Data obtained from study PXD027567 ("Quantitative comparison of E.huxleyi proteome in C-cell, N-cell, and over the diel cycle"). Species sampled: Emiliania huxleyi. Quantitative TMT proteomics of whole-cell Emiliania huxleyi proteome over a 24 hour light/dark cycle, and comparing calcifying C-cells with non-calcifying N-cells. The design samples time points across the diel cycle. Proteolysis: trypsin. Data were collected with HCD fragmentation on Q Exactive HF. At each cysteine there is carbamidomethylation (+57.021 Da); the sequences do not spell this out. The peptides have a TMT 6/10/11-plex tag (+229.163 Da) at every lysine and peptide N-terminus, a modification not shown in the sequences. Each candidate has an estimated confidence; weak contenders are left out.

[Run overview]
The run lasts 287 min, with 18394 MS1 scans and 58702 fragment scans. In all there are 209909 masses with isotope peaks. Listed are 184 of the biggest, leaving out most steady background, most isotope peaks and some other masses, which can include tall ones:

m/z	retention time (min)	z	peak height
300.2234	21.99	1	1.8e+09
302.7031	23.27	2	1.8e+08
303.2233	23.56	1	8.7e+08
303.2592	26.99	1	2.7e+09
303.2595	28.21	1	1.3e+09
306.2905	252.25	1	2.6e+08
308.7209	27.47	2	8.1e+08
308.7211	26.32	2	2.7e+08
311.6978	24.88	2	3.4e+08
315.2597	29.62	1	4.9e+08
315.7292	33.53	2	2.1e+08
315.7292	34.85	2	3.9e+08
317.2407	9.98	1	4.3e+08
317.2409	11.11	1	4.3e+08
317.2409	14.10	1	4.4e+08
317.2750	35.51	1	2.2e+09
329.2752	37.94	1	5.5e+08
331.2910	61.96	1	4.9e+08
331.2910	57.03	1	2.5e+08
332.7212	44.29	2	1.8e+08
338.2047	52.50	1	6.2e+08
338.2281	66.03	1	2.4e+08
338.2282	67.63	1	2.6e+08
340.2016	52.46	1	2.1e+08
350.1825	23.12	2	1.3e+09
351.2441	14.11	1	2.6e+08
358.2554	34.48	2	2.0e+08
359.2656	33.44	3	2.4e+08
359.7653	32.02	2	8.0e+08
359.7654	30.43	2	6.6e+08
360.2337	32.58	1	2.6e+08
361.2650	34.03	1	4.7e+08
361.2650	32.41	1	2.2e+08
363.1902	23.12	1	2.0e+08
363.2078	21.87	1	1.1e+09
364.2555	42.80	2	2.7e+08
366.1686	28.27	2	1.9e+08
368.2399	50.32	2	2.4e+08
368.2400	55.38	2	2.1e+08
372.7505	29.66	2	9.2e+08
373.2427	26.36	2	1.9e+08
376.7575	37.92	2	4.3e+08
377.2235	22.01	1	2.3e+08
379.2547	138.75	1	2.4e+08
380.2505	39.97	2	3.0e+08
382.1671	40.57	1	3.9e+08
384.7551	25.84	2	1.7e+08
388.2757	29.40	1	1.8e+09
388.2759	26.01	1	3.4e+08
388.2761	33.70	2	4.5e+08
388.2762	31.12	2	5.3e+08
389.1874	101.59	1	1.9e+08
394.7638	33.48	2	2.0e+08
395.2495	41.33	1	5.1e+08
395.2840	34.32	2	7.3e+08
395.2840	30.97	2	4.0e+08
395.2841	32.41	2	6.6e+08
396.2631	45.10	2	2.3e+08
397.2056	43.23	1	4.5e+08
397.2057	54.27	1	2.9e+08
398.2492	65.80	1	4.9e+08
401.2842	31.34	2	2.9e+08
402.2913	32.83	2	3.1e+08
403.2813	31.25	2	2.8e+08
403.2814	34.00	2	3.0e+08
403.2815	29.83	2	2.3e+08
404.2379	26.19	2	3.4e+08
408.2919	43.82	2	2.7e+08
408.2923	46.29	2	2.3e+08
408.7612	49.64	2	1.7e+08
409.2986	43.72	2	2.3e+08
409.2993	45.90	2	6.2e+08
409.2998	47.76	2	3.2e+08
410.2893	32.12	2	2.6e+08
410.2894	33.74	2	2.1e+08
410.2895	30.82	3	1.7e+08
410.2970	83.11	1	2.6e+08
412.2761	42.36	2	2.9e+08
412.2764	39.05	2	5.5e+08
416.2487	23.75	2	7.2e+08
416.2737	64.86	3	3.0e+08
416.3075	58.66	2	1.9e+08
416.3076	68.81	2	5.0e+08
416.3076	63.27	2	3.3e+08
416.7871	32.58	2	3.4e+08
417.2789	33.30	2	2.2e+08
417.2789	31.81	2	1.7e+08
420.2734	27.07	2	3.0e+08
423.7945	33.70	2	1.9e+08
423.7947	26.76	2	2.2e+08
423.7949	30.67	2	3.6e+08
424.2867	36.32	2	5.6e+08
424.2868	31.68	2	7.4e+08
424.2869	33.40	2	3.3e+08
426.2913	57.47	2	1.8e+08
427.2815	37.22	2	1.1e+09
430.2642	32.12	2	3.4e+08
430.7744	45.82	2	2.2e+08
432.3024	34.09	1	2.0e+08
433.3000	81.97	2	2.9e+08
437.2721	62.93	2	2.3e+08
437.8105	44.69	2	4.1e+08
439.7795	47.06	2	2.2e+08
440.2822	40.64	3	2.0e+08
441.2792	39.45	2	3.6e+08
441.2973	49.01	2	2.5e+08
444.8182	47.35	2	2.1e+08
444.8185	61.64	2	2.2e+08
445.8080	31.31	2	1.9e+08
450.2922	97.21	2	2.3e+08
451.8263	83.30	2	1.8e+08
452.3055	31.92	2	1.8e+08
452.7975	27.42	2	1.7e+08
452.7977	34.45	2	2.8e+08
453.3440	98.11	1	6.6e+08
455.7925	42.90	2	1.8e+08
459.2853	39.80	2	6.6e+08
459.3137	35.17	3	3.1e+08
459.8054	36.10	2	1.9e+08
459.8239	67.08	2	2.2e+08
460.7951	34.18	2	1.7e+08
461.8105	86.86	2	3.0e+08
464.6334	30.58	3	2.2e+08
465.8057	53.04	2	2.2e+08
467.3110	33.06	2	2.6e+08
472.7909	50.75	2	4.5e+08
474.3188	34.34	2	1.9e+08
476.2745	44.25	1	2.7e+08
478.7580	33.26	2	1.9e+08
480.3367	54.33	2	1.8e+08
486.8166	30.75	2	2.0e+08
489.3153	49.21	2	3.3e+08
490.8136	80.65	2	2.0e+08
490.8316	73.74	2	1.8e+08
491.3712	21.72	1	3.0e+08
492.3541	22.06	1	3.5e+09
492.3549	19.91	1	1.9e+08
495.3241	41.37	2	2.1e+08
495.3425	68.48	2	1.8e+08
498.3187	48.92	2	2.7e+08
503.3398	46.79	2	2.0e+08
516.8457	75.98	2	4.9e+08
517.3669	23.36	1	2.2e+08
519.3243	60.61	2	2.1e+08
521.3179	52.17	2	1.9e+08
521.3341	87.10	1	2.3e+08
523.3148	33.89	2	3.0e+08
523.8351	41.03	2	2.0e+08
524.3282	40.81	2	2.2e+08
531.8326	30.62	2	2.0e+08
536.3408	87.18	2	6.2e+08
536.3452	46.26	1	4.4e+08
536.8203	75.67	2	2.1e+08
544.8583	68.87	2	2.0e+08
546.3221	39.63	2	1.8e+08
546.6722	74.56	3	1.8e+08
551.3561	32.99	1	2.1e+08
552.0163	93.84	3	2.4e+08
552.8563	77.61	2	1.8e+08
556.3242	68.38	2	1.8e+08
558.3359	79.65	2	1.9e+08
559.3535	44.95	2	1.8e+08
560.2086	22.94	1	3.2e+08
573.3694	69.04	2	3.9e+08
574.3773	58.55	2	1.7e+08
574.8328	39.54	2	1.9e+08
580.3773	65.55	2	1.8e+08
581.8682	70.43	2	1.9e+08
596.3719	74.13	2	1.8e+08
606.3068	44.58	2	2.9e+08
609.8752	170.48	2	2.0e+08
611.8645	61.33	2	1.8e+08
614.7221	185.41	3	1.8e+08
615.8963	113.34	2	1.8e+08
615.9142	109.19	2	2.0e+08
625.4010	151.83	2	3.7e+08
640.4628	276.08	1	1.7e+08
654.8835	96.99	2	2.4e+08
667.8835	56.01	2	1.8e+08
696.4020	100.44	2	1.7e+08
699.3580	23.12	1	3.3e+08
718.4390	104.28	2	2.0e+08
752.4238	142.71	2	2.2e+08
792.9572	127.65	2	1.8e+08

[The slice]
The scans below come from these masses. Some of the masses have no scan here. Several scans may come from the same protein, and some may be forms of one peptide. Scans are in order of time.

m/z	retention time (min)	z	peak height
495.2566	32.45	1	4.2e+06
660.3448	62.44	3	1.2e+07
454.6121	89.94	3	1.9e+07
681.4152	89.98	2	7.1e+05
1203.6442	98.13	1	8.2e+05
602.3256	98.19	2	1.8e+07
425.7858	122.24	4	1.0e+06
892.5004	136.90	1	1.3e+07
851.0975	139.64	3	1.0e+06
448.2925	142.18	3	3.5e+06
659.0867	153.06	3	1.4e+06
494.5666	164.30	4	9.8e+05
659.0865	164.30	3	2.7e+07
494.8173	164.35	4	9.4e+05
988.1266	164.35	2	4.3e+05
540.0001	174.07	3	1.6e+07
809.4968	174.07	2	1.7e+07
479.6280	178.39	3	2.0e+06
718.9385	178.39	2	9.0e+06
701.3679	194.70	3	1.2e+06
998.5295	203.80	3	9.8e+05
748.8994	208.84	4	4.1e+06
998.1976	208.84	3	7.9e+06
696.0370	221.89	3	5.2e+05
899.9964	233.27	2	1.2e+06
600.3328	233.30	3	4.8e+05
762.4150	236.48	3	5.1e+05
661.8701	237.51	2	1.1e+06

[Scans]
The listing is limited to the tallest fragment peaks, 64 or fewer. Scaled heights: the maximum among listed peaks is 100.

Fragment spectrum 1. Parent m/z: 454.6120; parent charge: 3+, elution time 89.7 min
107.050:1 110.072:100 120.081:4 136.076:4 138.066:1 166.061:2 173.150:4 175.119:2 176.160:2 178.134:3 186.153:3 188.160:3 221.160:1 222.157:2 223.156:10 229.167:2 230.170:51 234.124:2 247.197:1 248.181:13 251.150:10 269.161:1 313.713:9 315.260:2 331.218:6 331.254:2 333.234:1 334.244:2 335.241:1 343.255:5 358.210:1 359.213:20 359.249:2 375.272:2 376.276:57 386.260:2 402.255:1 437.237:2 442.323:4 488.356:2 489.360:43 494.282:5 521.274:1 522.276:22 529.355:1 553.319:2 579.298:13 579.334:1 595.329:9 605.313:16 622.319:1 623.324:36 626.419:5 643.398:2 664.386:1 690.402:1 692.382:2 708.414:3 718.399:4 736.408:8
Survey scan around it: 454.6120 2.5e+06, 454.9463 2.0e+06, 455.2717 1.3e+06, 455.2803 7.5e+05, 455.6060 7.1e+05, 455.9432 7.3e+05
Matches:
* EYTIHLK (confidence 0.99)
Protein: 60S ribosomal protein L31 (EHUX00137_LOCUS3012, A0A7S3RJ13)
Matched peaks:
immonium H 110.072
immonium Y 136.076
internal IH-CO 223.156
tag ion 230.170
internal IH 251.150
y3(2+) 313.713
a1 331.218
b1 359.213
y1-NH3 359.249
y1 376.276
b5(2+) 437.237
y2 489.360
a2 494.282
b2 522.276
a3 595.329
b3-H2O 605.313
b3 623.324
y3 626.419
a4 708.414
b4-H2O 718.399
b4 736.408

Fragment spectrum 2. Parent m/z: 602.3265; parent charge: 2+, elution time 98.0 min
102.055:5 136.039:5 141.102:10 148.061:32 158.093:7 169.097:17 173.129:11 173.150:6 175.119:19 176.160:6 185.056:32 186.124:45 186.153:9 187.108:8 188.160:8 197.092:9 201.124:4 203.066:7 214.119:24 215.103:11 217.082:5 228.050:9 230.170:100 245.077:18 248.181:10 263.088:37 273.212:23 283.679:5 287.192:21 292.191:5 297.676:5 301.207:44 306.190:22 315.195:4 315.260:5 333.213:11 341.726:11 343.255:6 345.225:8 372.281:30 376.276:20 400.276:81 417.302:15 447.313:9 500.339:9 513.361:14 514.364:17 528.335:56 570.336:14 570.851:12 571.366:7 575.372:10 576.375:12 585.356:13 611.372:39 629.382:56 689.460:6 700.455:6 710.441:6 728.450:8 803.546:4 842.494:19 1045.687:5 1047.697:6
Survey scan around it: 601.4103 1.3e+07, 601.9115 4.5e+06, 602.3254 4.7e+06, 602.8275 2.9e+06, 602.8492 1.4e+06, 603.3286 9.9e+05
Matches:
* GLQTVNVDE (confidence 0.98)
Protein: 60S ribosomal protein L31 (EHUX00137_LOCUS3012, A0A7S3RJ13)
Matched peaks:
immonium E 102.055
y1 148.061
tag ion 230.170
y2-H2O 245.077
y2 263.088
b1 287.192
a2 372.281
b2 400.276
a3 500.339
b3 528.335
b4-H2O 611.372
b4 629.382
a5 700.455
b5-H2O 710.441
b5 728.450
b6 842.494

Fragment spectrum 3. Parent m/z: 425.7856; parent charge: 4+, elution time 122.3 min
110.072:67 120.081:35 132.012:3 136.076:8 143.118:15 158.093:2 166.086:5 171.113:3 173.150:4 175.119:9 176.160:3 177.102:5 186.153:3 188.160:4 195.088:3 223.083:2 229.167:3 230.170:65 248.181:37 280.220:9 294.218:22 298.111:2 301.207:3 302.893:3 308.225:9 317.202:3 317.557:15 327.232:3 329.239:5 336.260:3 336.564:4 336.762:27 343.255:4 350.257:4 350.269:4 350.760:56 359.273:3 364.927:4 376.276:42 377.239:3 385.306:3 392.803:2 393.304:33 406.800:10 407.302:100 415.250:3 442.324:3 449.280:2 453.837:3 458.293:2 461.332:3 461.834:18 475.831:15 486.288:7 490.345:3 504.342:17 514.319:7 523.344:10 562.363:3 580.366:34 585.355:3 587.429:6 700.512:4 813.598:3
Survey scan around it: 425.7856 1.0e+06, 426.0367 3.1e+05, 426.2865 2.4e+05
Matches:
* KLLHGIGFK (confidence 0.99)
Protein: 60S ribosomal protein L31 (EHUX00137_LOCUS3012, A0A7S3RJ13)
Matched peaks:
immonium H 110.072
immonium F 120.081
internal GI-CO 143.118
internal GI 171.113
internal HG 195.088
tag ion 230.170
b1(2+) 294.218
b4(3+) 317.557
b5(3+) 336.564
b2(2+) 350.760
y1 376.276
b3(2+) 407.302
b4(2+) 475.831
b5(2+) 504.342
y2 523.344
y3 580.366
b1 587.429
b2 700.512
b3 813.598

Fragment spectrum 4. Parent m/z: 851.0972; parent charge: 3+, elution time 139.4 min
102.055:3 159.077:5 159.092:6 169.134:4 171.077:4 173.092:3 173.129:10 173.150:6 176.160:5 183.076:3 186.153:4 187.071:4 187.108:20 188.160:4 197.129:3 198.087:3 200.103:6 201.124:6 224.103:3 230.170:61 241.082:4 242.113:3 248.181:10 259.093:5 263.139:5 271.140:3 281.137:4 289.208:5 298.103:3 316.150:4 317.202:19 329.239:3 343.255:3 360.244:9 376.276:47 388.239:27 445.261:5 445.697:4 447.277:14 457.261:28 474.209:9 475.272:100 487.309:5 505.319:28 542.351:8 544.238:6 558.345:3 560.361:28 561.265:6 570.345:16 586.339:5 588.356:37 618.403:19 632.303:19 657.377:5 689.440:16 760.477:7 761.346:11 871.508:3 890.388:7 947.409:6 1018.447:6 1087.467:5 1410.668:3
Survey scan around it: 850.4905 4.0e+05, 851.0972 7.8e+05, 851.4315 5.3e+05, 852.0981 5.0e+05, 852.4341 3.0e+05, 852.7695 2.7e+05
Matches:
* CNGAEEGASIDASTAQAALEK (confidence 0.99)
Protein: ATP synthase epsilon chain, chloroplastic (atpE, Q4G3C9)
Matched peaks:
immonium E 102.055
tag ion 230.170
internal AQA 271.140
internal SID 316.150
y1 376.276
y2-H2O 487.309
y2 505.319
b3-NH3 544.238
b3 561.265
y3 618.403
b4 632.303
y4 689.440
y5 760.477
b5 761.346
y6-NH3 871.508
b6 890.388
b7 947.409
b8 1018.447
b9-H2O 1087.467

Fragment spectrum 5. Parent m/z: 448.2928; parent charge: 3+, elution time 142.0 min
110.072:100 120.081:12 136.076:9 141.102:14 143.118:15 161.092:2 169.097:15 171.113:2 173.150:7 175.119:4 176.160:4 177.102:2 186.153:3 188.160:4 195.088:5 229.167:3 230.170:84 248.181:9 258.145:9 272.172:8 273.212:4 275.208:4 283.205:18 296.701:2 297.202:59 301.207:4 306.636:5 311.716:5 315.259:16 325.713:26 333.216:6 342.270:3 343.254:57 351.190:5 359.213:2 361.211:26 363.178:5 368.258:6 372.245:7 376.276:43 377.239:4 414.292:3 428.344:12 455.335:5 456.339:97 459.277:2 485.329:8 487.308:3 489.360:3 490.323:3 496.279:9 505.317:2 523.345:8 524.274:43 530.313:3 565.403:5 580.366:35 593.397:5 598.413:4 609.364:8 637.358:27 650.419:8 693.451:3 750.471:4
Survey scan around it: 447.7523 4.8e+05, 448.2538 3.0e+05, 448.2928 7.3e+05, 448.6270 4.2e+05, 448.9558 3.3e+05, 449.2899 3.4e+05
Relative to scan 3, this peptide measures about 357.26 Da lighter. The peaks in common include that scan's y1, y2 and y3. Shifted by that mass, divided by the ion's charge: that scan's b2 to 343.254 (b1 here), b3 to 456.339 (b2 here), b4(2+) to 297.202 (b3(2+) here), b5(2+) to 325.713 (b4(2+) here).
Matches:
* LLHGIGFK (confidence 0.99)
Protein: 60S ribosomal protein L31 (EHUX00137_LOCUS3012, A0A7S3RJ13)
Matched peaks:
immonium H 110.072
immonium F 120.081
internal GI-CO 143.118
internal GI 171.113
internal HG 195.088
tag ion 230.170
b3(2+) 297.202
a1 315.259
b4(2+) 325.713
b1 343.254
y1 376.276
a2 428.344
b2 456.339
y2 523.345
a3 565.403
y3 580.366
b3 593.397
b4 650.419
y4 693.451
y5 750.471

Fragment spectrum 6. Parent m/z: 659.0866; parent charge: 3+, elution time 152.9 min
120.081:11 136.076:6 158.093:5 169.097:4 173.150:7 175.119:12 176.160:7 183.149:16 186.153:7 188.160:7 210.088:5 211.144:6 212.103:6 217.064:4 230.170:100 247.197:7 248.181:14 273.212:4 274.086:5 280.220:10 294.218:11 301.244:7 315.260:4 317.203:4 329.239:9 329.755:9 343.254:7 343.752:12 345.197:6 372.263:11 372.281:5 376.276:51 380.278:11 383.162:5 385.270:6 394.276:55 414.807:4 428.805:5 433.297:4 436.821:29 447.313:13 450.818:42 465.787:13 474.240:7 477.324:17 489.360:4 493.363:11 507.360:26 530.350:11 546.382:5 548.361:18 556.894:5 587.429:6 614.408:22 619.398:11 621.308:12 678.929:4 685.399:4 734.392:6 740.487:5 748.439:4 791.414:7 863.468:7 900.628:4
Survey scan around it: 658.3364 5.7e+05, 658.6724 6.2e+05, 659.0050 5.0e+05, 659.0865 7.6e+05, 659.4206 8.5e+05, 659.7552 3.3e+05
Matches:
* KVTLLVDEAATK (confidence 0.99)
Protein: ATP synthase epsilon chain, chloroplastic (atpE, Q4G3C9)
Matched peaks:
tag ion 230.170
b1(2+) 294.218
b2(2+) 343.752
y1 376.276
b3-H2O(2+) 385.270
b3(2+) 394.276
b4(2+) 450.818
y2 477.324
b5(2+) 507.360
y3-H2O 530.350
y3 548.361
b6(2+) 556.894
b1 587.429
b7(2+) 614.408
y4 619.398
b8(2+) 678.929
y5 748.439
y6 863.468
b4 900.628

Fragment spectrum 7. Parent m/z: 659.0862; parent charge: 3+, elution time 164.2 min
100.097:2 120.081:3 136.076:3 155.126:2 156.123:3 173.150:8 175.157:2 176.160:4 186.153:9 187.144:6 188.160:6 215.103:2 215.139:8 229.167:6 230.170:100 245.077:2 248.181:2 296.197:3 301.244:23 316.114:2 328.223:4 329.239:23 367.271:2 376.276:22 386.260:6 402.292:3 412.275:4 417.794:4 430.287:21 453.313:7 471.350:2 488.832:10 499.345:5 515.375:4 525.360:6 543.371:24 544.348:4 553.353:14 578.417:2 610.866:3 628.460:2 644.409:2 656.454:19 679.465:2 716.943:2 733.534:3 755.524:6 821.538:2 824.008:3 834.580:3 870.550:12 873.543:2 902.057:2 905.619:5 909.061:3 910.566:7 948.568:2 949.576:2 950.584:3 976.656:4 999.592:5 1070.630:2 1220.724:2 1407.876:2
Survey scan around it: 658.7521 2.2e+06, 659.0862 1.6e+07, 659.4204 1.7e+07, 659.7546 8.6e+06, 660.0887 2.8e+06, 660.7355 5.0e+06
Matches:
* VTLLVDEAATKK (confidence 0.99)
Protein: ATP synthase epsilon chain, chloroplastic (atpE, Q4G3C9)
Matched peaks:
internal TL-CO 187.144
internal VD 215.103
internal TL 215.139
tag ion 230.170
internal DE 245.077
a1 301.244
internal DEA 316.114
internal TLL 328.223
b1 329.239
y2(2+) 367.271
y1 376.276
a2 402.292
b2-H2O 412.275
y3(2+) 417.794
b2 430.287
y4(2+) 453.313
y5(2+) 488.832
a3 515.375
b3-H2O 525.360
b3 543.371
y6-H2O(2+) 544.348
y6(2+) 553.353
y7(2+) 610.866
a4 628.460
b4 656.454
y9(2+) 716.943
y2 733.534
b5 755.524
y11(2+) 824.008
y3 834.580
b6 870.550
y4 905.619
y5 976.656
b7 999.592
b8 1070.630
y7 1220.724

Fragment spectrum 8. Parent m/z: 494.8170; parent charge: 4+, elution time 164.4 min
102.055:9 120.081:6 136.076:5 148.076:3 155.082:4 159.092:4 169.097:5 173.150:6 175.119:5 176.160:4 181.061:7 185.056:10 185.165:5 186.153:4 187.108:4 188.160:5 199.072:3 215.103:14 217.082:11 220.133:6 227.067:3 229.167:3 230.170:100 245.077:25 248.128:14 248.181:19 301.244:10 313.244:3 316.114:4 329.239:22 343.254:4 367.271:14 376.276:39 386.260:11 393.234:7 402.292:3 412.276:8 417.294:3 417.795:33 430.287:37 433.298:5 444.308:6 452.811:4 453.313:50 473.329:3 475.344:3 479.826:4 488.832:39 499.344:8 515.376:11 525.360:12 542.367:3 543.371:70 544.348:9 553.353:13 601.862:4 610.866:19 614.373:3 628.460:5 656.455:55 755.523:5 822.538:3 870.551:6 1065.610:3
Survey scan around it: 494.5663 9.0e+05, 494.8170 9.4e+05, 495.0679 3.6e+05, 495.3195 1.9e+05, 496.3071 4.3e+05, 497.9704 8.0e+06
Matches:
* VTLLVDEAATKK isolated at M+1 (confidence 0.99)
Protein: ATP synthase epsilon chain, chloroplastic (atpE, Q4G3C9)
Matched peaks:
immonium E 102.055
internal VD-CO 187.108
internal VD 215.103
internal DE-CO 217.082
internal DE-H2O 227.067
tag ion 230.170
internal DE 245.077
a1 301.244
internal DEA 316.114
b1 329.239
y2(2+) 367.271
y1 376.276
a2 402.292
b2-H2O 412.276
y3(2+) 417.795
b2 430.287
y4-H2O(2+) 444.308
y4(2+) 453.313
y5-H2O(2+) 479.826
y5(2+) 488.832
a3 515.376
b3-H2O 525.360
b3 543.371
y6-H2O(2+) 544.348
y6(2+) 553.353
y7-H2O(2+) 601.862
y7(2+) 610.866
a4 628.460
b4 656.455
b5 755.523
b6 870.551

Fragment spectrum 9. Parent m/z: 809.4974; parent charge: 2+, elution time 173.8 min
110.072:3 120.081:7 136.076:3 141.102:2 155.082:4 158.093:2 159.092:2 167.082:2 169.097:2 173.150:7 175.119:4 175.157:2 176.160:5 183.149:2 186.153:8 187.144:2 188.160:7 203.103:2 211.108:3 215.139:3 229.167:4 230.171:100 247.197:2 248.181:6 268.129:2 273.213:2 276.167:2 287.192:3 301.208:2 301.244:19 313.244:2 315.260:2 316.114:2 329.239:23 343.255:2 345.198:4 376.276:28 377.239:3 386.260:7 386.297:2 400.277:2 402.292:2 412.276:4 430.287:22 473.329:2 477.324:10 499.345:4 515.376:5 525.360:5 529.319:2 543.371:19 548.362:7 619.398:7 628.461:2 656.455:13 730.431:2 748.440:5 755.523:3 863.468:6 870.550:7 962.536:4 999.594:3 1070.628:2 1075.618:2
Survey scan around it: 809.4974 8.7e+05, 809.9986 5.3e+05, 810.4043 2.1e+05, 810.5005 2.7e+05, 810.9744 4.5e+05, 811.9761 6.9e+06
Against scan 7, this peptide measures about 357.26 Da lighter. The peaks in common include scan 7's b2, b3, b4, b5, b6, b7, b8 and y1. Shifted by that mass: that scan's y3 to 477.324 (y2 here), y4 to 548.362 (y3 here), y5 to 619.398 (y4 here), y7 to 863.468 (y6 here).
Matches:
* VTLLVDEAATK (confidence 0.99)
Protein: ATP synthase epsilon chain, chloroplastic (atpE, Q4G3C9)
Matched peaks:
internal TL-CO 187.144
internal TL 215.139
tag ion 230.171
a1 301.244
internal DEA 316.114
b1 329.239
y1 376.276
a2 402.292
b2-H2O 412.276
b2 430.287
y2 477.324
a3 515.376
b3-H2O 525.360
b3 543.371
y3 548.362
y4 619.398
a4 628.461
b4 656.455
y5-H2O 730.431
y5 748.440
b5 755.523
y6 863.468
b6 870.550
y7 962.536
b7 999.594
b8 1070.628
y8 1075.618

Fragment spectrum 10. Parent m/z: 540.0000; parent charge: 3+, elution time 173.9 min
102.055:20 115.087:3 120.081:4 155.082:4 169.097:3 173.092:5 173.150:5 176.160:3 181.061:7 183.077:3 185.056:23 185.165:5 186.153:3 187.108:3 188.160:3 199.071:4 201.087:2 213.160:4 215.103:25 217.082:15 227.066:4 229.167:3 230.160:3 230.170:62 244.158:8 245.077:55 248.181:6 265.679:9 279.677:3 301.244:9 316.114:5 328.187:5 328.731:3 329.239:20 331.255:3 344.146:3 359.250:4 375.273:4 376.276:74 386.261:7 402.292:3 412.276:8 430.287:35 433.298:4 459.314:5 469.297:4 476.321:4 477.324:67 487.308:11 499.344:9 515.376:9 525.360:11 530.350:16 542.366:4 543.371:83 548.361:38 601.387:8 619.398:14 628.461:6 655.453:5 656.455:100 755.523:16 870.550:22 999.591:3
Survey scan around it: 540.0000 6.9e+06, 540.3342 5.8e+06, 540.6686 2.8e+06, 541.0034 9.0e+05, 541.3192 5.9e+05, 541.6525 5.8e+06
The same neutral mass as scan 9, in a different charge state and at about the same time. Shared peaks include that scan's b4, b5, b6, b7, y1, y2, y3 and y4.
Matches:
* VTLLVDEAATK (confidence 0.99)
Protein: ATP synthase epsilon chain, chloroplastic (atpE, Q4G3C9)
Matched peaks:
immonium E 102.055
internal AT-H2O 155.082
internal AT 173.092
internal EA-H2O 183.077
internal LV-CO 185.165
internal VD-CO 187.108
internal EA 201.087
internal LV 213.160
internal VD 215.103
internal DE-CO 217.082
internal DE-H2O 227.066
y2-H2O(2+) 230.160
tag ion 230.170
internal DE 245.077
y3-H2O(2+) 265.679
a1 301.244
internal DEA 316.114
internal LVD 328.187
b1 329.239
internal VDE 344.146
y1-NH3 359.250
y1 376.276
a2 402.292
b2-H2O 412.276
b2 430.287
y2-H2O 459.314
y2 477.324
a3 515.376
b3-H2O 525.360
y3-H2O 530.350
b3 543.371
y3 548.361
y4-H2O 601.387
y4 619.398
a4 628.461
b4 656.455
b5 755.523
b6 870.550
b7 999.591

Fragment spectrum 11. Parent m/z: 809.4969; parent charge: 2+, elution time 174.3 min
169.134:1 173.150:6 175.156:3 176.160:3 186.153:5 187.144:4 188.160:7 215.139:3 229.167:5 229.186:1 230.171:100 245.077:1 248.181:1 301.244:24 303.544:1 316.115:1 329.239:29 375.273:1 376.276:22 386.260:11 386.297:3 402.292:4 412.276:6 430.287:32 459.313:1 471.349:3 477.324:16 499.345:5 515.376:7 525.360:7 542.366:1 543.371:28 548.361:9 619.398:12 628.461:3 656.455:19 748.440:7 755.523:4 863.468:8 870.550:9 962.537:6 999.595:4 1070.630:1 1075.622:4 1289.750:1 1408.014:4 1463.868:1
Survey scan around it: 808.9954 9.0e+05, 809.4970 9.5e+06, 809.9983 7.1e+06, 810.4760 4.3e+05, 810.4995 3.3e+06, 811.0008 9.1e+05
The same precursor as scan 9. Shared peaks include scan 9's y1, y2, y3, y4, y5, y6, y7 and y8.
Matches:
* VTLLVDEAATK (confidence 0.99)
Protein: ATP synthase epsilon chain, chloroplastic (atpE, Q4G3C9)
Matched peaks:
internal TL-CO 187.144
internal TL 215.139
tag ion 230.171
internal DE 245.077
a1 301.244
internal DEA 316.115
b1 329.239
y1 376.276
a2 402.292
b2-H2O 412.276
b2 430.287
y2-H2O 459.313
y2 477.324
a3 515.376
b3-H2O 525.360
b3 543.371
y3 548.361
y4 619.398
a4 628.461
b4 656.455
y5 748.440
b5 755.523
y6 863.468
b6 870.550
y7 962.537
b7 999.595
b8 1070.630
y8 1075.622
y10 1289.750

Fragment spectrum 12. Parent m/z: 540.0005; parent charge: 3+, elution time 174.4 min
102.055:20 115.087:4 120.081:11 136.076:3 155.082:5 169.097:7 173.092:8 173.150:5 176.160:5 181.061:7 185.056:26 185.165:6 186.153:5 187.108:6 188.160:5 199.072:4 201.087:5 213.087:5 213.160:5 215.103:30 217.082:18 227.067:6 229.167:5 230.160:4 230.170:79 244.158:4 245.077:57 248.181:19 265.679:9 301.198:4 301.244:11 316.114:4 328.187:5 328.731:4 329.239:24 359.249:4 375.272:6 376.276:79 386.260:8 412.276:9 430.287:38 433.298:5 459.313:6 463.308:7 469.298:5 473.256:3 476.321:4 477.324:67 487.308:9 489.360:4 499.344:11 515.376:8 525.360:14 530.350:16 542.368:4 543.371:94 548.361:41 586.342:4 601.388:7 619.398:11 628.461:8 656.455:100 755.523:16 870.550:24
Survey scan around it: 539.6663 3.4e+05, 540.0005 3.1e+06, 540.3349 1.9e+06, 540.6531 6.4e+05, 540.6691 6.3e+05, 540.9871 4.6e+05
The same neutral mass as scan 11, in a different charge state and at about the same time. Recurring here: that scan's b3, b4, b5, b6, y1, y2, y3 and y4.
Matches:
* VTLLVDEAATK (confidence 0.99)
Protein: ATP synthase epsilon chain, chloroplastic (atpE, Q4G3C9)
Matched peaks:
immonium E 102.055
internal AT-H2O 155.082
internal AT 173.092
internal LV-CO 185.165
internal VD-CO 187.108
internal EA 201.087
internal LV 213.160
internal VD 215.103
internal DE-CO 217.082
internal DE-H2O 227.067
y2-H2O(2+) 230.160
tag ion 230.170
internal DE 245.077
y3-H2O(2+) 265.679
y4-H2O(2+) 301.198
a1 301.244
internal DEA 316.114
internal LVD 328.187
b1 329.239
y1-NH3 359.249
y1 376.276
b2-H2O 412.276
b2 430.287
y2-H2O 459.313
y7-NH3(2+) 473.256
y2 477.324
a3 515.376
b3-H2O 525.360
y3-H2O 530.350
b3 543.371
y3 548.361
y9-NH3(2+) 586.342
y4-H2O 601.388
y4 619.398
a4 628.461
b4 656.455
b5 755.523
b6 870.550

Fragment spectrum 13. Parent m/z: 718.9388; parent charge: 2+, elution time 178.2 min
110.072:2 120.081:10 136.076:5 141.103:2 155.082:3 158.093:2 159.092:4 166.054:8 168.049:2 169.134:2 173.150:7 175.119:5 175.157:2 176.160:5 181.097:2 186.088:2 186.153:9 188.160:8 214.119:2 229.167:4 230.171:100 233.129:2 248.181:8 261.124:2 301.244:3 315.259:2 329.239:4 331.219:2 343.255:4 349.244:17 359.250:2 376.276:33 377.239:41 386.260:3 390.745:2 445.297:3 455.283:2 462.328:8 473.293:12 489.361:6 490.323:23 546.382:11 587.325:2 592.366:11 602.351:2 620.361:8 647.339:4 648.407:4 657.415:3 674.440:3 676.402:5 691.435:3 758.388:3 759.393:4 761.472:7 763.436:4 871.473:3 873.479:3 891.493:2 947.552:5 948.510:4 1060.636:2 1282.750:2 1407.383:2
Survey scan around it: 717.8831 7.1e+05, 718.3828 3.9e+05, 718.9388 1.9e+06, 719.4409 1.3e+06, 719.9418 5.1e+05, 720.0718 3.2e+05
Matches:
* FLWSQGIK (confidence 0.99)
Protein: 60S ribosomal protein L31 (EHUX00137_LOCUS3012, A0A7S3RJ13)
Matched peaks:
immonium F 120.081
internal QG-CO 158.093
immonium W 159.092
internal QG 186.088
tag ion 230.171
a1 349.244
y1-NH3 359.250
y1 376.276
b1 377.239
a2 462.328
y2 489.361
b2 490.323
y3 546.382
a3 648.407
y4-NH3 657.415
y4 674.440
b3 676.402
y5 761.472
b4 763.436
b5-H2O 873.479
b5 891.493
y6 947.552
b6 948.510
y7 1060.636

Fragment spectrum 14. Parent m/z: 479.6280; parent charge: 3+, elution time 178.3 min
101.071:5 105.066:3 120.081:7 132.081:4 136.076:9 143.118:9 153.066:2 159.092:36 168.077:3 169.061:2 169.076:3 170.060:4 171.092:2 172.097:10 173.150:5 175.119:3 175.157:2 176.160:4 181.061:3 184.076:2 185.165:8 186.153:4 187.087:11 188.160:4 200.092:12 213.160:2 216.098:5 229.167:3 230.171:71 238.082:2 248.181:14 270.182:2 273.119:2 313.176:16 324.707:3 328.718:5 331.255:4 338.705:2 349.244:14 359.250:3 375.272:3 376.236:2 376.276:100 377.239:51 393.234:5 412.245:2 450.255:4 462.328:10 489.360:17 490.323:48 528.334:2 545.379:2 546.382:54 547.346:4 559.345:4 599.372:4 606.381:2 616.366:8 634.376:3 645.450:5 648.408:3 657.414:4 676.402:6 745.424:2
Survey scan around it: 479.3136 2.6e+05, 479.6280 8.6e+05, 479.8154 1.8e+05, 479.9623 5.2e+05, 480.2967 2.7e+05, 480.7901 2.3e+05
The same neutral mass as scan 13, at another charge and at about the same time. The peaks in common include that scan's b1, b2, b3, y1, y2 and y3.
Matches:
* FLWSQGIK (confidence 0.99)
Protein: 60S ribosomal protein L31 (EHUX00137_LOCUS3012, A0A7S3RJ13)
Matched peaks:
immonium Q 101.071
immonium F 120.081
immonium W 159.092
internal SQ 216.098
tag ion 230.171
internal SQG 273.119
a1 349.244
y1-NH3 359.250
y1 376.276
b1 377.239
a2 462.328
y2 489.360
b2 490.323
y3 546.382
a3 648.408
y4-NH3 657.414
b3 676.402
b4-H2O 745.424

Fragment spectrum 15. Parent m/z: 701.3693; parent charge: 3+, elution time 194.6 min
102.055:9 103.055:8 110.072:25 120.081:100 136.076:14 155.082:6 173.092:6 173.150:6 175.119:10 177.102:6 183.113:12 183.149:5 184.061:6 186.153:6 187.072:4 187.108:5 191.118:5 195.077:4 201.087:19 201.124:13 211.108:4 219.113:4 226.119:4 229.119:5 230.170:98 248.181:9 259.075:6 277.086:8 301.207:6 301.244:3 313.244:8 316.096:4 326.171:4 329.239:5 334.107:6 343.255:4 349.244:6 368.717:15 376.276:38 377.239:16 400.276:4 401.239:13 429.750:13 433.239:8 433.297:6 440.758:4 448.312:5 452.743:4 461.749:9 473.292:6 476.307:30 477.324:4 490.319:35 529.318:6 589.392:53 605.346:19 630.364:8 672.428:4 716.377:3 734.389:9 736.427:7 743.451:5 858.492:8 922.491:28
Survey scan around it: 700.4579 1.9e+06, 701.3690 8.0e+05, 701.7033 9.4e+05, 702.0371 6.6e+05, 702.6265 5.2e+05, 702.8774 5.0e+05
Matches:
* FVLM[+15.9949]EGFAEVEDNK (confidence 0.99)
Protein: ATP synthase epsilon chain, chloroplastic (atpE, Q4G3C9)
Matched peaks:
immonium E 102.055
immonium F 120.081
internal AE-CO 173.092
internal EG 187.072
internal FA-CO 191.118
internal AE 201.087
internal EV-CO 201.124
internal EV-H2O 211.108
internal FA 219.113
internal EV 229.119
tag ion 230.170
internal M[+15.9949]E-H2O 259.075
internal M[+15.9949]E 277.086
internal M[+15.9949]EG-H2O 316.096
internal M[+15.9949]EG 334.107
a1 349.244
y1 376.276
b1 377.239
a2 448.312
y2-NH3 473.292
b2 476.307
y2 490.319
b3 589.392
y3 605.346
b4-CH4SO 672.428
y4-H2O 716.377
y4 734.389
b4 736.427
b6-CH4SO 858.492
b6 922.491

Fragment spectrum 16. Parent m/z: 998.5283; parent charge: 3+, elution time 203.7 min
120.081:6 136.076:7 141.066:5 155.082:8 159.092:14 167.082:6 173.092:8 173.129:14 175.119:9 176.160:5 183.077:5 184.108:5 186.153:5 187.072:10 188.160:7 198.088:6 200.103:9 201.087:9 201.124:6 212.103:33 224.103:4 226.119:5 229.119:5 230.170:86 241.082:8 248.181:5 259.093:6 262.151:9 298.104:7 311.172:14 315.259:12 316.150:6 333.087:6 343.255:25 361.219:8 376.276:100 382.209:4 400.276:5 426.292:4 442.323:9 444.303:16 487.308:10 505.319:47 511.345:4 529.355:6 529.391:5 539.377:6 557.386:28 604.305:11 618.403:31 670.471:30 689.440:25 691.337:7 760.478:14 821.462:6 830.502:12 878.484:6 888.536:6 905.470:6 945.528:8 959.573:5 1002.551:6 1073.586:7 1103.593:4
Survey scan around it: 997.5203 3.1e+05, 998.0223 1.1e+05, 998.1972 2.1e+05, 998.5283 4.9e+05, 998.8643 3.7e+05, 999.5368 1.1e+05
Matches:
* ITILCN[+0.9840]GAEEGASIDASTAQAALEK isolated at M+1 (confidence 0.90)
Protein: ATP synthase epsilon chain, chloroplastic (atpE, Q4G3C9)
Matched peaks:
internal TA-H2O 155.082
internal TA 173.092
internal SI-CO 173.129
internal AE-H2O 183.077
internal EG 187.072
internal AQ 200.103
internal AE 201.087
internal SI 201.124
internal ID 229.119
tag ion 230.170
internal EE-H2O 241.082
internal EE 259.093
a1 315.259
internal SID 316.150
internal CN[+0.9840]G 333.087
b1 343.255
y1 376.276
b2-H2O 426.292
b2 444.303
y2-H2O 487.308
y2 505.319
a3 529.391
b3-H2O 539.377
b3 557.386
y3 618.403
b4 670.471
y4 689.440
y5 760.478
b5 830.502
y6 888.536
b6 945.528
y7 959.573
b7 1002.551
b8 1073.586

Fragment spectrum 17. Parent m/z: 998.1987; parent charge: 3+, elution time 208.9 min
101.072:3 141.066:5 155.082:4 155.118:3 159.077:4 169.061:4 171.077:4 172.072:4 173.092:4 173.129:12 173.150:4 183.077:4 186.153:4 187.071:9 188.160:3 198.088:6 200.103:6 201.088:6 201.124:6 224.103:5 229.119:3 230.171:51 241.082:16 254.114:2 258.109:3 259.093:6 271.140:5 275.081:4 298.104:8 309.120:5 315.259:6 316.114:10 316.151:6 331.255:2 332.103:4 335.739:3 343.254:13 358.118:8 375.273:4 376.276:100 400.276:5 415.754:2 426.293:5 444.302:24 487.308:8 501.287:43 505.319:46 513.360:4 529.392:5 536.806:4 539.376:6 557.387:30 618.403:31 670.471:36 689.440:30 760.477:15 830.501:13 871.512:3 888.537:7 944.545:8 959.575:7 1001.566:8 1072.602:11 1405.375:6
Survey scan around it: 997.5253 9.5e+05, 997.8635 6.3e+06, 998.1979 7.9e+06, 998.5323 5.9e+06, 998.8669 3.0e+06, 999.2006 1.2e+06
Matches:
* ITILCNGAEEGASIDASTAQAALEK isolated at M+1 (confidence 0.99)
Protein: ATP synthase epsilon chain, chloroplastic (atpE, Q4G3C9)
Matched peaks:
immonium Q 101.072
internal AS-H2O 141.066
internal TA-H2O 155.082
internal AS 159.077
internal EG-H2O 169.061
internal NG 172.072
internal TA 173.092
internal SI-CO 173.129
internal AE-H2O 183.077
internal EG 187.071
internal AQ 200.103
internal AE 201.088
internal SI 201.124
internal ID 229.119
tag ion 230.171
internal EE-H2O 241.082
internal GAE 258.109
internal EE 259.093
internal AQA 271.140
internal CN 275.081
internal EEG-H2O 298.104
a1 315.259
internal EEG 316.114
internal SID 316.151
internal CNG 332.103
b1 343.254
y1 376.276
b2-H2O 426.293
b2 444.302
y2-H2O 487.308
y2 505.319
a3 529.392
b3-H2O 539.376
b3 557.387
y3 618.403
b4 670.471
y4 689.440
y5 760.477
b5 830.501
y6-NH3 871.512
y6 888.537
b6 944.545
y7 959.575
b7 1001.566
b8 1072.602

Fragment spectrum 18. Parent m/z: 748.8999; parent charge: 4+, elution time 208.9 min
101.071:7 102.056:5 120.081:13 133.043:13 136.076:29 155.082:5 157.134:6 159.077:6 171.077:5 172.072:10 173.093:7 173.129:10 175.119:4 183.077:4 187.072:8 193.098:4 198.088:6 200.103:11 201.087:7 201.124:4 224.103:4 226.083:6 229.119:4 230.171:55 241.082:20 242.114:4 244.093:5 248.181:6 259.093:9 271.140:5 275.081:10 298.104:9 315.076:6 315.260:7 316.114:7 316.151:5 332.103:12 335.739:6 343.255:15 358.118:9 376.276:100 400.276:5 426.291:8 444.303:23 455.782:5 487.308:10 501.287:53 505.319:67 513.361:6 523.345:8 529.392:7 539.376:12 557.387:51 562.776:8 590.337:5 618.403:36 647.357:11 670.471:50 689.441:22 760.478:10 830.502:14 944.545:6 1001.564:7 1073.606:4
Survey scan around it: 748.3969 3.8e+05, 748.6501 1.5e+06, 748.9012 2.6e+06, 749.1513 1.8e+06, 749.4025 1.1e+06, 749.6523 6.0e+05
Matches:
* ITILCNGAEEGASIDASTAQAALEK isolated at M+1 (confidence 0.99)
Protein: ATP synthase epsilon chain, chloroplastic (atpE, Q4G3C9)
Matched peaks:
immonium Q 101.071
immonium E 102.056
immonium C(cam) 133.043
internal TA-H2O 155.082
internal AS 159.077
internal NG 172.072
internal TA 173.093
internal SI-CO 173.129
internal AE-H2O 183.077
internal EG 187.072
internal AQ 200.103
internal AE 201.087
internal SI 201.124
internal ID 229.119
tag ion 230.171
internal EE-H2O 241.082
internal EE 259.093
internal AQA 271.140
internal CN 275.081
internal EEG-H2O 298.104
a1 315.260
internal EEG 316.114
internal SID 316.151
internal CNG 332.103
b1 343.255
y1 376.276
b2-H2O 426.291
b2 444.303
y2-H2O 487.308
y2 505.319
a3 529.392
b3-H2O 539.376
b3 557.387
y3 618.403
b4 670.471
y4 689.441
y5 760.478
b5 830.502
b6 944.545
b7 1001.564

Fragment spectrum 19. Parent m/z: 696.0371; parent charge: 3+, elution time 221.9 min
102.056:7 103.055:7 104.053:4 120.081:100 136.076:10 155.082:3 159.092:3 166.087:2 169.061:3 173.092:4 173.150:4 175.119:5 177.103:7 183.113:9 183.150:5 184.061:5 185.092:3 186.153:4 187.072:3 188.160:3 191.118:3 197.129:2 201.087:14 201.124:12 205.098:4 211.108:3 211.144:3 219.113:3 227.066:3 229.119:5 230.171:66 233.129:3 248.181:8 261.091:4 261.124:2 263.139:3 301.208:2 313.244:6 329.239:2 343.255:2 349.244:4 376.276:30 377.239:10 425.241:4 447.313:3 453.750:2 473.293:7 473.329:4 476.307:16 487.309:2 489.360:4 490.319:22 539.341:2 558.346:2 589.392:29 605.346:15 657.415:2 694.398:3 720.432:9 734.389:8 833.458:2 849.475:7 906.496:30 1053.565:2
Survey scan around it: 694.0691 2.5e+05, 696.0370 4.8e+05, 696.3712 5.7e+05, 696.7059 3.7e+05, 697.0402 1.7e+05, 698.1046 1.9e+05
Against scan 15, this peptide measures about 16.00 Da lighter. The peaks in common include scan 15's b1, b2, b3, y1, y2, y3 and y4. Moved by the same mass: that scan's b4 to 720.432, b6 to 906.496.
Matches:
* FVLMEGFAEVEDNK (confidence 0.99)
Protein: ATP synthase epsilon chain, chloroplastic (atpE, Q4G3C9)
Matched peaks:
immonium E 102.056
immonium M 104.053
immonium F 120.081
internal EG-H2O 169.061
internal AE-CO 173.092
internal GF-CO 177.103
internal EG 187.072
internal FA-CO 191.118
internal AE 201.087
internal EV-CO 201.124
internal GF 205.098
internal EV-H2O 211.108
internal FA 219.113
internal EV 229.119
tag ion 230.171
internal ME 261.091
a1 349.244
y1 376.276
b1 377.239
y2-NH3 473.293
b2 476.307
y2 490.319
b3 589.392
y3 605.346
b4 720.432
y4 734.389
y5 833.458
b5 849.475
b6 906.496
b7 1053.565

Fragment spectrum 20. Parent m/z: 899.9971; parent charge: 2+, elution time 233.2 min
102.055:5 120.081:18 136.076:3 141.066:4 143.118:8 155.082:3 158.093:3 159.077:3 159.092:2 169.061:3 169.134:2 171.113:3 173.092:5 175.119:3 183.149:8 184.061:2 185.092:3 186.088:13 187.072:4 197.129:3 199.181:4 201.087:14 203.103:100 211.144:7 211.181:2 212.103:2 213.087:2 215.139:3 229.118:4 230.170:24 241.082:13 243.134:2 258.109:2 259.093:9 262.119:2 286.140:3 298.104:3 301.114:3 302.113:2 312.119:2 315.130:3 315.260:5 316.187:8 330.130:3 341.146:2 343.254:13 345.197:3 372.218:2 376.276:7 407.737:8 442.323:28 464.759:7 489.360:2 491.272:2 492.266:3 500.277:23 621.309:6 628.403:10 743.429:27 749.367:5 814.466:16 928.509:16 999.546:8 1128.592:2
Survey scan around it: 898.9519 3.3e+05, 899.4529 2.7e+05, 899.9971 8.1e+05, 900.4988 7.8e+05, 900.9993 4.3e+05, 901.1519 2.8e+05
Matches:
* IVWDANAEELILPS (confidence 0.99)
Protein: ATP synthase epsilon chain, chloroplastic (atpE, Q4G3C9)
Matched peaks:
immonium E 102.055
internal AN-CO 158.093
internal DA-CO 159.077
immonium W 159.092
internal AE-CO 173.092
internal LP-CO 183.149
y2-H2O 185.092
internal AN 186.088
internal DA 187.072
internal AE 201.087
y2 203.103
internal LP 211.144
internal EL-CO 215.139
tag ion 230.170
internal EE-H2O 241.082
internal EL 243.134
internal EE 259.093
internal DAN 301.114
internal WD 302.113
internal AEE-H2O 312.119
internal NAE 315.130
a1 315.260
y3 316.187
internal AEE 330.130
b1 343.254
b2 442.323
b3 628.403
b4 743.429
b5 814.466
b6 928.509
b7 999.546
b8 1128.592

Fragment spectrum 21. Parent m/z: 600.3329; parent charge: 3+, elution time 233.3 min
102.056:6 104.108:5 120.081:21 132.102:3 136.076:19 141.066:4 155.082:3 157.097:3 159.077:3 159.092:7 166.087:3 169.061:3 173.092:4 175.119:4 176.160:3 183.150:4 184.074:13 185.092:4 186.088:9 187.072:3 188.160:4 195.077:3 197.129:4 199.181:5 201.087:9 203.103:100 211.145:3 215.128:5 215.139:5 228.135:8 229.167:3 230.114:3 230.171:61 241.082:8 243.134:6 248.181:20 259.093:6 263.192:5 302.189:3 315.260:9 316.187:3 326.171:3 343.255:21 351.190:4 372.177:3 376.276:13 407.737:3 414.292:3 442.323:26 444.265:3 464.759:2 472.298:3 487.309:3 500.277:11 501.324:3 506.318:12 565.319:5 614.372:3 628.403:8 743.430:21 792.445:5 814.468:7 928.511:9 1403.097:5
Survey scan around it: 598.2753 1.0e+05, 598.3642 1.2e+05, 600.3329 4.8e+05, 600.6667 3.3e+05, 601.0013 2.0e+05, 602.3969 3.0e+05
The same neutral mass as scan 20, in a different charge state and at about the same time. Recurring here: scan 20's b1, b2, b3, b4, b5, b6, y2 and y3.
Matches:
* IVWDANAEELILPS (confidence 0.99)
Protein: ATP synthase epsilon chain, chloroplastic (atpE, Q4G3C9)
Matched peaks:
immonium E 102.056
immonium W 159.092
y2-H2O 185.092
y2 203.103
tag ion 230.171
a1 315.260
y3 316.187
b1 343.255
internal EEL 372.177
b2 442.323
b3 628.403
b4 743.430
b5 814.468
b6 928.511

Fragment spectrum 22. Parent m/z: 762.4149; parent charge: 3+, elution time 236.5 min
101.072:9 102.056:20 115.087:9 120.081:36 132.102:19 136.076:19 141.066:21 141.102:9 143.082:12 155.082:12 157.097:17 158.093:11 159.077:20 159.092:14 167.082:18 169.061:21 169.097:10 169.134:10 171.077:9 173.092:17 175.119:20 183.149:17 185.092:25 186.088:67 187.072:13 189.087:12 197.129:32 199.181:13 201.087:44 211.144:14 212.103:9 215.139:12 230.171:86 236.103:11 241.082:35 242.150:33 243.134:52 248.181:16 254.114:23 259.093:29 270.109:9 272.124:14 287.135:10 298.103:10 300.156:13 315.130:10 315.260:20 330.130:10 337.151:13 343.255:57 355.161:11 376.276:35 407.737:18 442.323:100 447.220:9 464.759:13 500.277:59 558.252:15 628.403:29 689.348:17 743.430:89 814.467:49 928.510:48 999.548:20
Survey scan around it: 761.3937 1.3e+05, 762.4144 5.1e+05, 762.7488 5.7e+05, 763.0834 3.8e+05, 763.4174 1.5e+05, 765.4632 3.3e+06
Compared with scan 20, the neutral mass is about 486.24 Da heavier. Recurring here: scan 20's b1, b2, b3, b4, b5, b6 and b7. Shifted by that mass: that scan's y2 to 689.348 (y7 here).
Matches:
* IVWDANAEELILPSSTGQL (confidence 0.99)
Protein: ATP synthase epsilon chain, chloroplastic (atpE, Q4G3C9)
Matched peaks:
immonium Q 101.072
immonium E 102.056
y1 132.102
immonium W 159.092
tag ion 230.171
y2-H2O 242.150
y2-NH3 243.134
internal PSS-H2O 254.114
internal PSS 272.124
internal TGQ 287.135
y3-NH3 300.156
internal NAE 315.130
a1 315.260
internal AEE 330.130
b1 343.255
b2 442.323
internal PSSTGQ 558.252
b3 628.403
y7 689.348
b4 743.430
b5 814.467
b6 928.510
b7 999.548

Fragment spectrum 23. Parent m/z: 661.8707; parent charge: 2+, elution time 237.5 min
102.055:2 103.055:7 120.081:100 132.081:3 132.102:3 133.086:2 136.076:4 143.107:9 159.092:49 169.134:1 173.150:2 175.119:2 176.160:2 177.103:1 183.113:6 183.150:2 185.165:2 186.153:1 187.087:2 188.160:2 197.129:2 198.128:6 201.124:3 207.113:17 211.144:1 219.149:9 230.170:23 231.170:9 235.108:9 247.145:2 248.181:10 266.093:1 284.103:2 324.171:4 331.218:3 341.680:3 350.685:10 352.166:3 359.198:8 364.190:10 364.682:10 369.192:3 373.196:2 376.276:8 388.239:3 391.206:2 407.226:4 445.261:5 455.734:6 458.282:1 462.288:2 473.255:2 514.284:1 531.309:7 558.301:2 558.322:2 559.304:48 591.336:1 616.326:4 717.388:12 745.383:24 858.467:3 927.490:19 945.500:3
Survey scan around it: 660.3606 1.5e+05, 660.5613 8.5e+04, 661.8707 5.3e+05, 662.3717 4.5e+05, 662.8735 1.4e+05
Matches:
* TGGNWISFVL (confidence 0.99)
Protein: ATP synthase epsilon chain, chloroplastic (atpE, Q4G3C9)
Matched peaks:
immonium F 120.081
y1 132.102
immonium W 159.092
internal IS-H2O 183.113
internal IS 201.124
internal SF-CO 207.113
internal FV-CO 219.149
tag ion 230.170
y2 231.170
internal SF 235.108
internal FV 247.145
b1 331.218
b2 388.239
b3 445.261
a4 531.309
b4 559.304
a5 717.388
b5 745.383
b6 858.467
b7-H2O 927.490
b7 945.500

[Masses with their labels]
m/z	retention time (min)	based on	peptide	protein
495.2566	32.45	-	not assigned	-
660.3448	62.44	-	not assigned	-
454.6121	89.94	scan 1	EYTIHLK	60S ribosomal protein L31 (A0A7S3RJ13)
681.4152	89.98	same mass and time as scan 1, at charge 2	EYTIHLK	60S ribosomal protein L31 (A0A7S3RJ13)
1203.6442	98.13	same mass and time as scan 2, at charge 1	GLQTVNVDE	60S ribosomal protein L31 (A0A7S3RJ13)
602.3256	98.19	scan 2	GLQTVNVDE	60S ribosomal protein L31 (A0A7S3RJ13)
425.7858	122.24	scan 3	KLLHGIGFK	60S ribosomal protein L31 (A0A7S3RJ13)
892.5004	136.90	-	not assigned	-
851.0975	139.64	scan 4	CNGAEEGASIDASTAQAALEK	atpE
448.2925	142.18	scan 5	LLHGIGFK	60S ribosomal protein L31 (A0A7S3RJ13)
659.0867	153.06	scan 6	KVTLLVDEAATK	atpE
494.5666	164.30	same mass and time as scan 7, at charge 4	VTLLVDEAATKK	atpE
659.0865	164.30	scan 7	VTLLVDEAATKK	atpE
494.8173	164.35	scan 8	VTLLVDEAATKK isolated at M+1	atpE
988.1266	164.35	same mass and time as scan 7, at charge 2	VTLLVDEAATKK	atpE
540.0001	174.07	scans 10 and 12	VTLLVDEAATK	atpE
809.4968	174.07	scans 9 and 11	VTLLVDEAATK	atpE
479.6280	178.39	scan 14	FLWSQGIK	60S ribosomal protein L31 (A0A7S3RJ13)
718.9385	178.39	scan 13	FLWSQGIK	60S ribosomal protein L31 (A0A7S3RJ13)
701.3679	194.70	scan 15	FVLM[+15.9949]EGFAEVEDNK	atpE
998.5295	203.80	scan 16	ITILCN[+0.9840]GAEEGASIDASTAQAALEK isolated at M+1	atpE
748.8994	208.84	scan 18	ITILCNGAEEGASIDASTAQAALEK isolated at M+1	atpE
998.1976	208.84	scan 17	ITILCNGAEEGASIDASTAQAALEK isolated at M+1	atpE
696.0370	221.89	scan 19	FVLMEGFAEVEDNK	atpE
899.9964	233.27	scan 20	IVWDANAEELILPS	atpE
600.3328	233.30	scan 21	IVWDANAEELILPS	atpE
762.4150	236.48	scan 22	IVWDANAEELILPSSTGQL	atpE
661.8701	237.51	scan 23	TGGNWISFVL	atpE

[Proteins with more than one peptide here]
- Scans 1, 2, 3, 5, 13 and 14: 5 peptides of 60S ribosomal protein L31 (EHUX00137_LOCUS3012, A0A7S3RJ13). These scans cover residues 124-139, 171-178 and 218-226 of its 226 residues.
- Scans 4, 6, 7, 8, 9, 10, 11, 12, 15, 16, 17, 18, 19, 20, 21, 22 and 23: 9 peptides of ATP synthase epsilon chain, chloroplastic (atpE, Q4G3C9). These scans cover residues 13-31 and 53-110 of its 130 residues.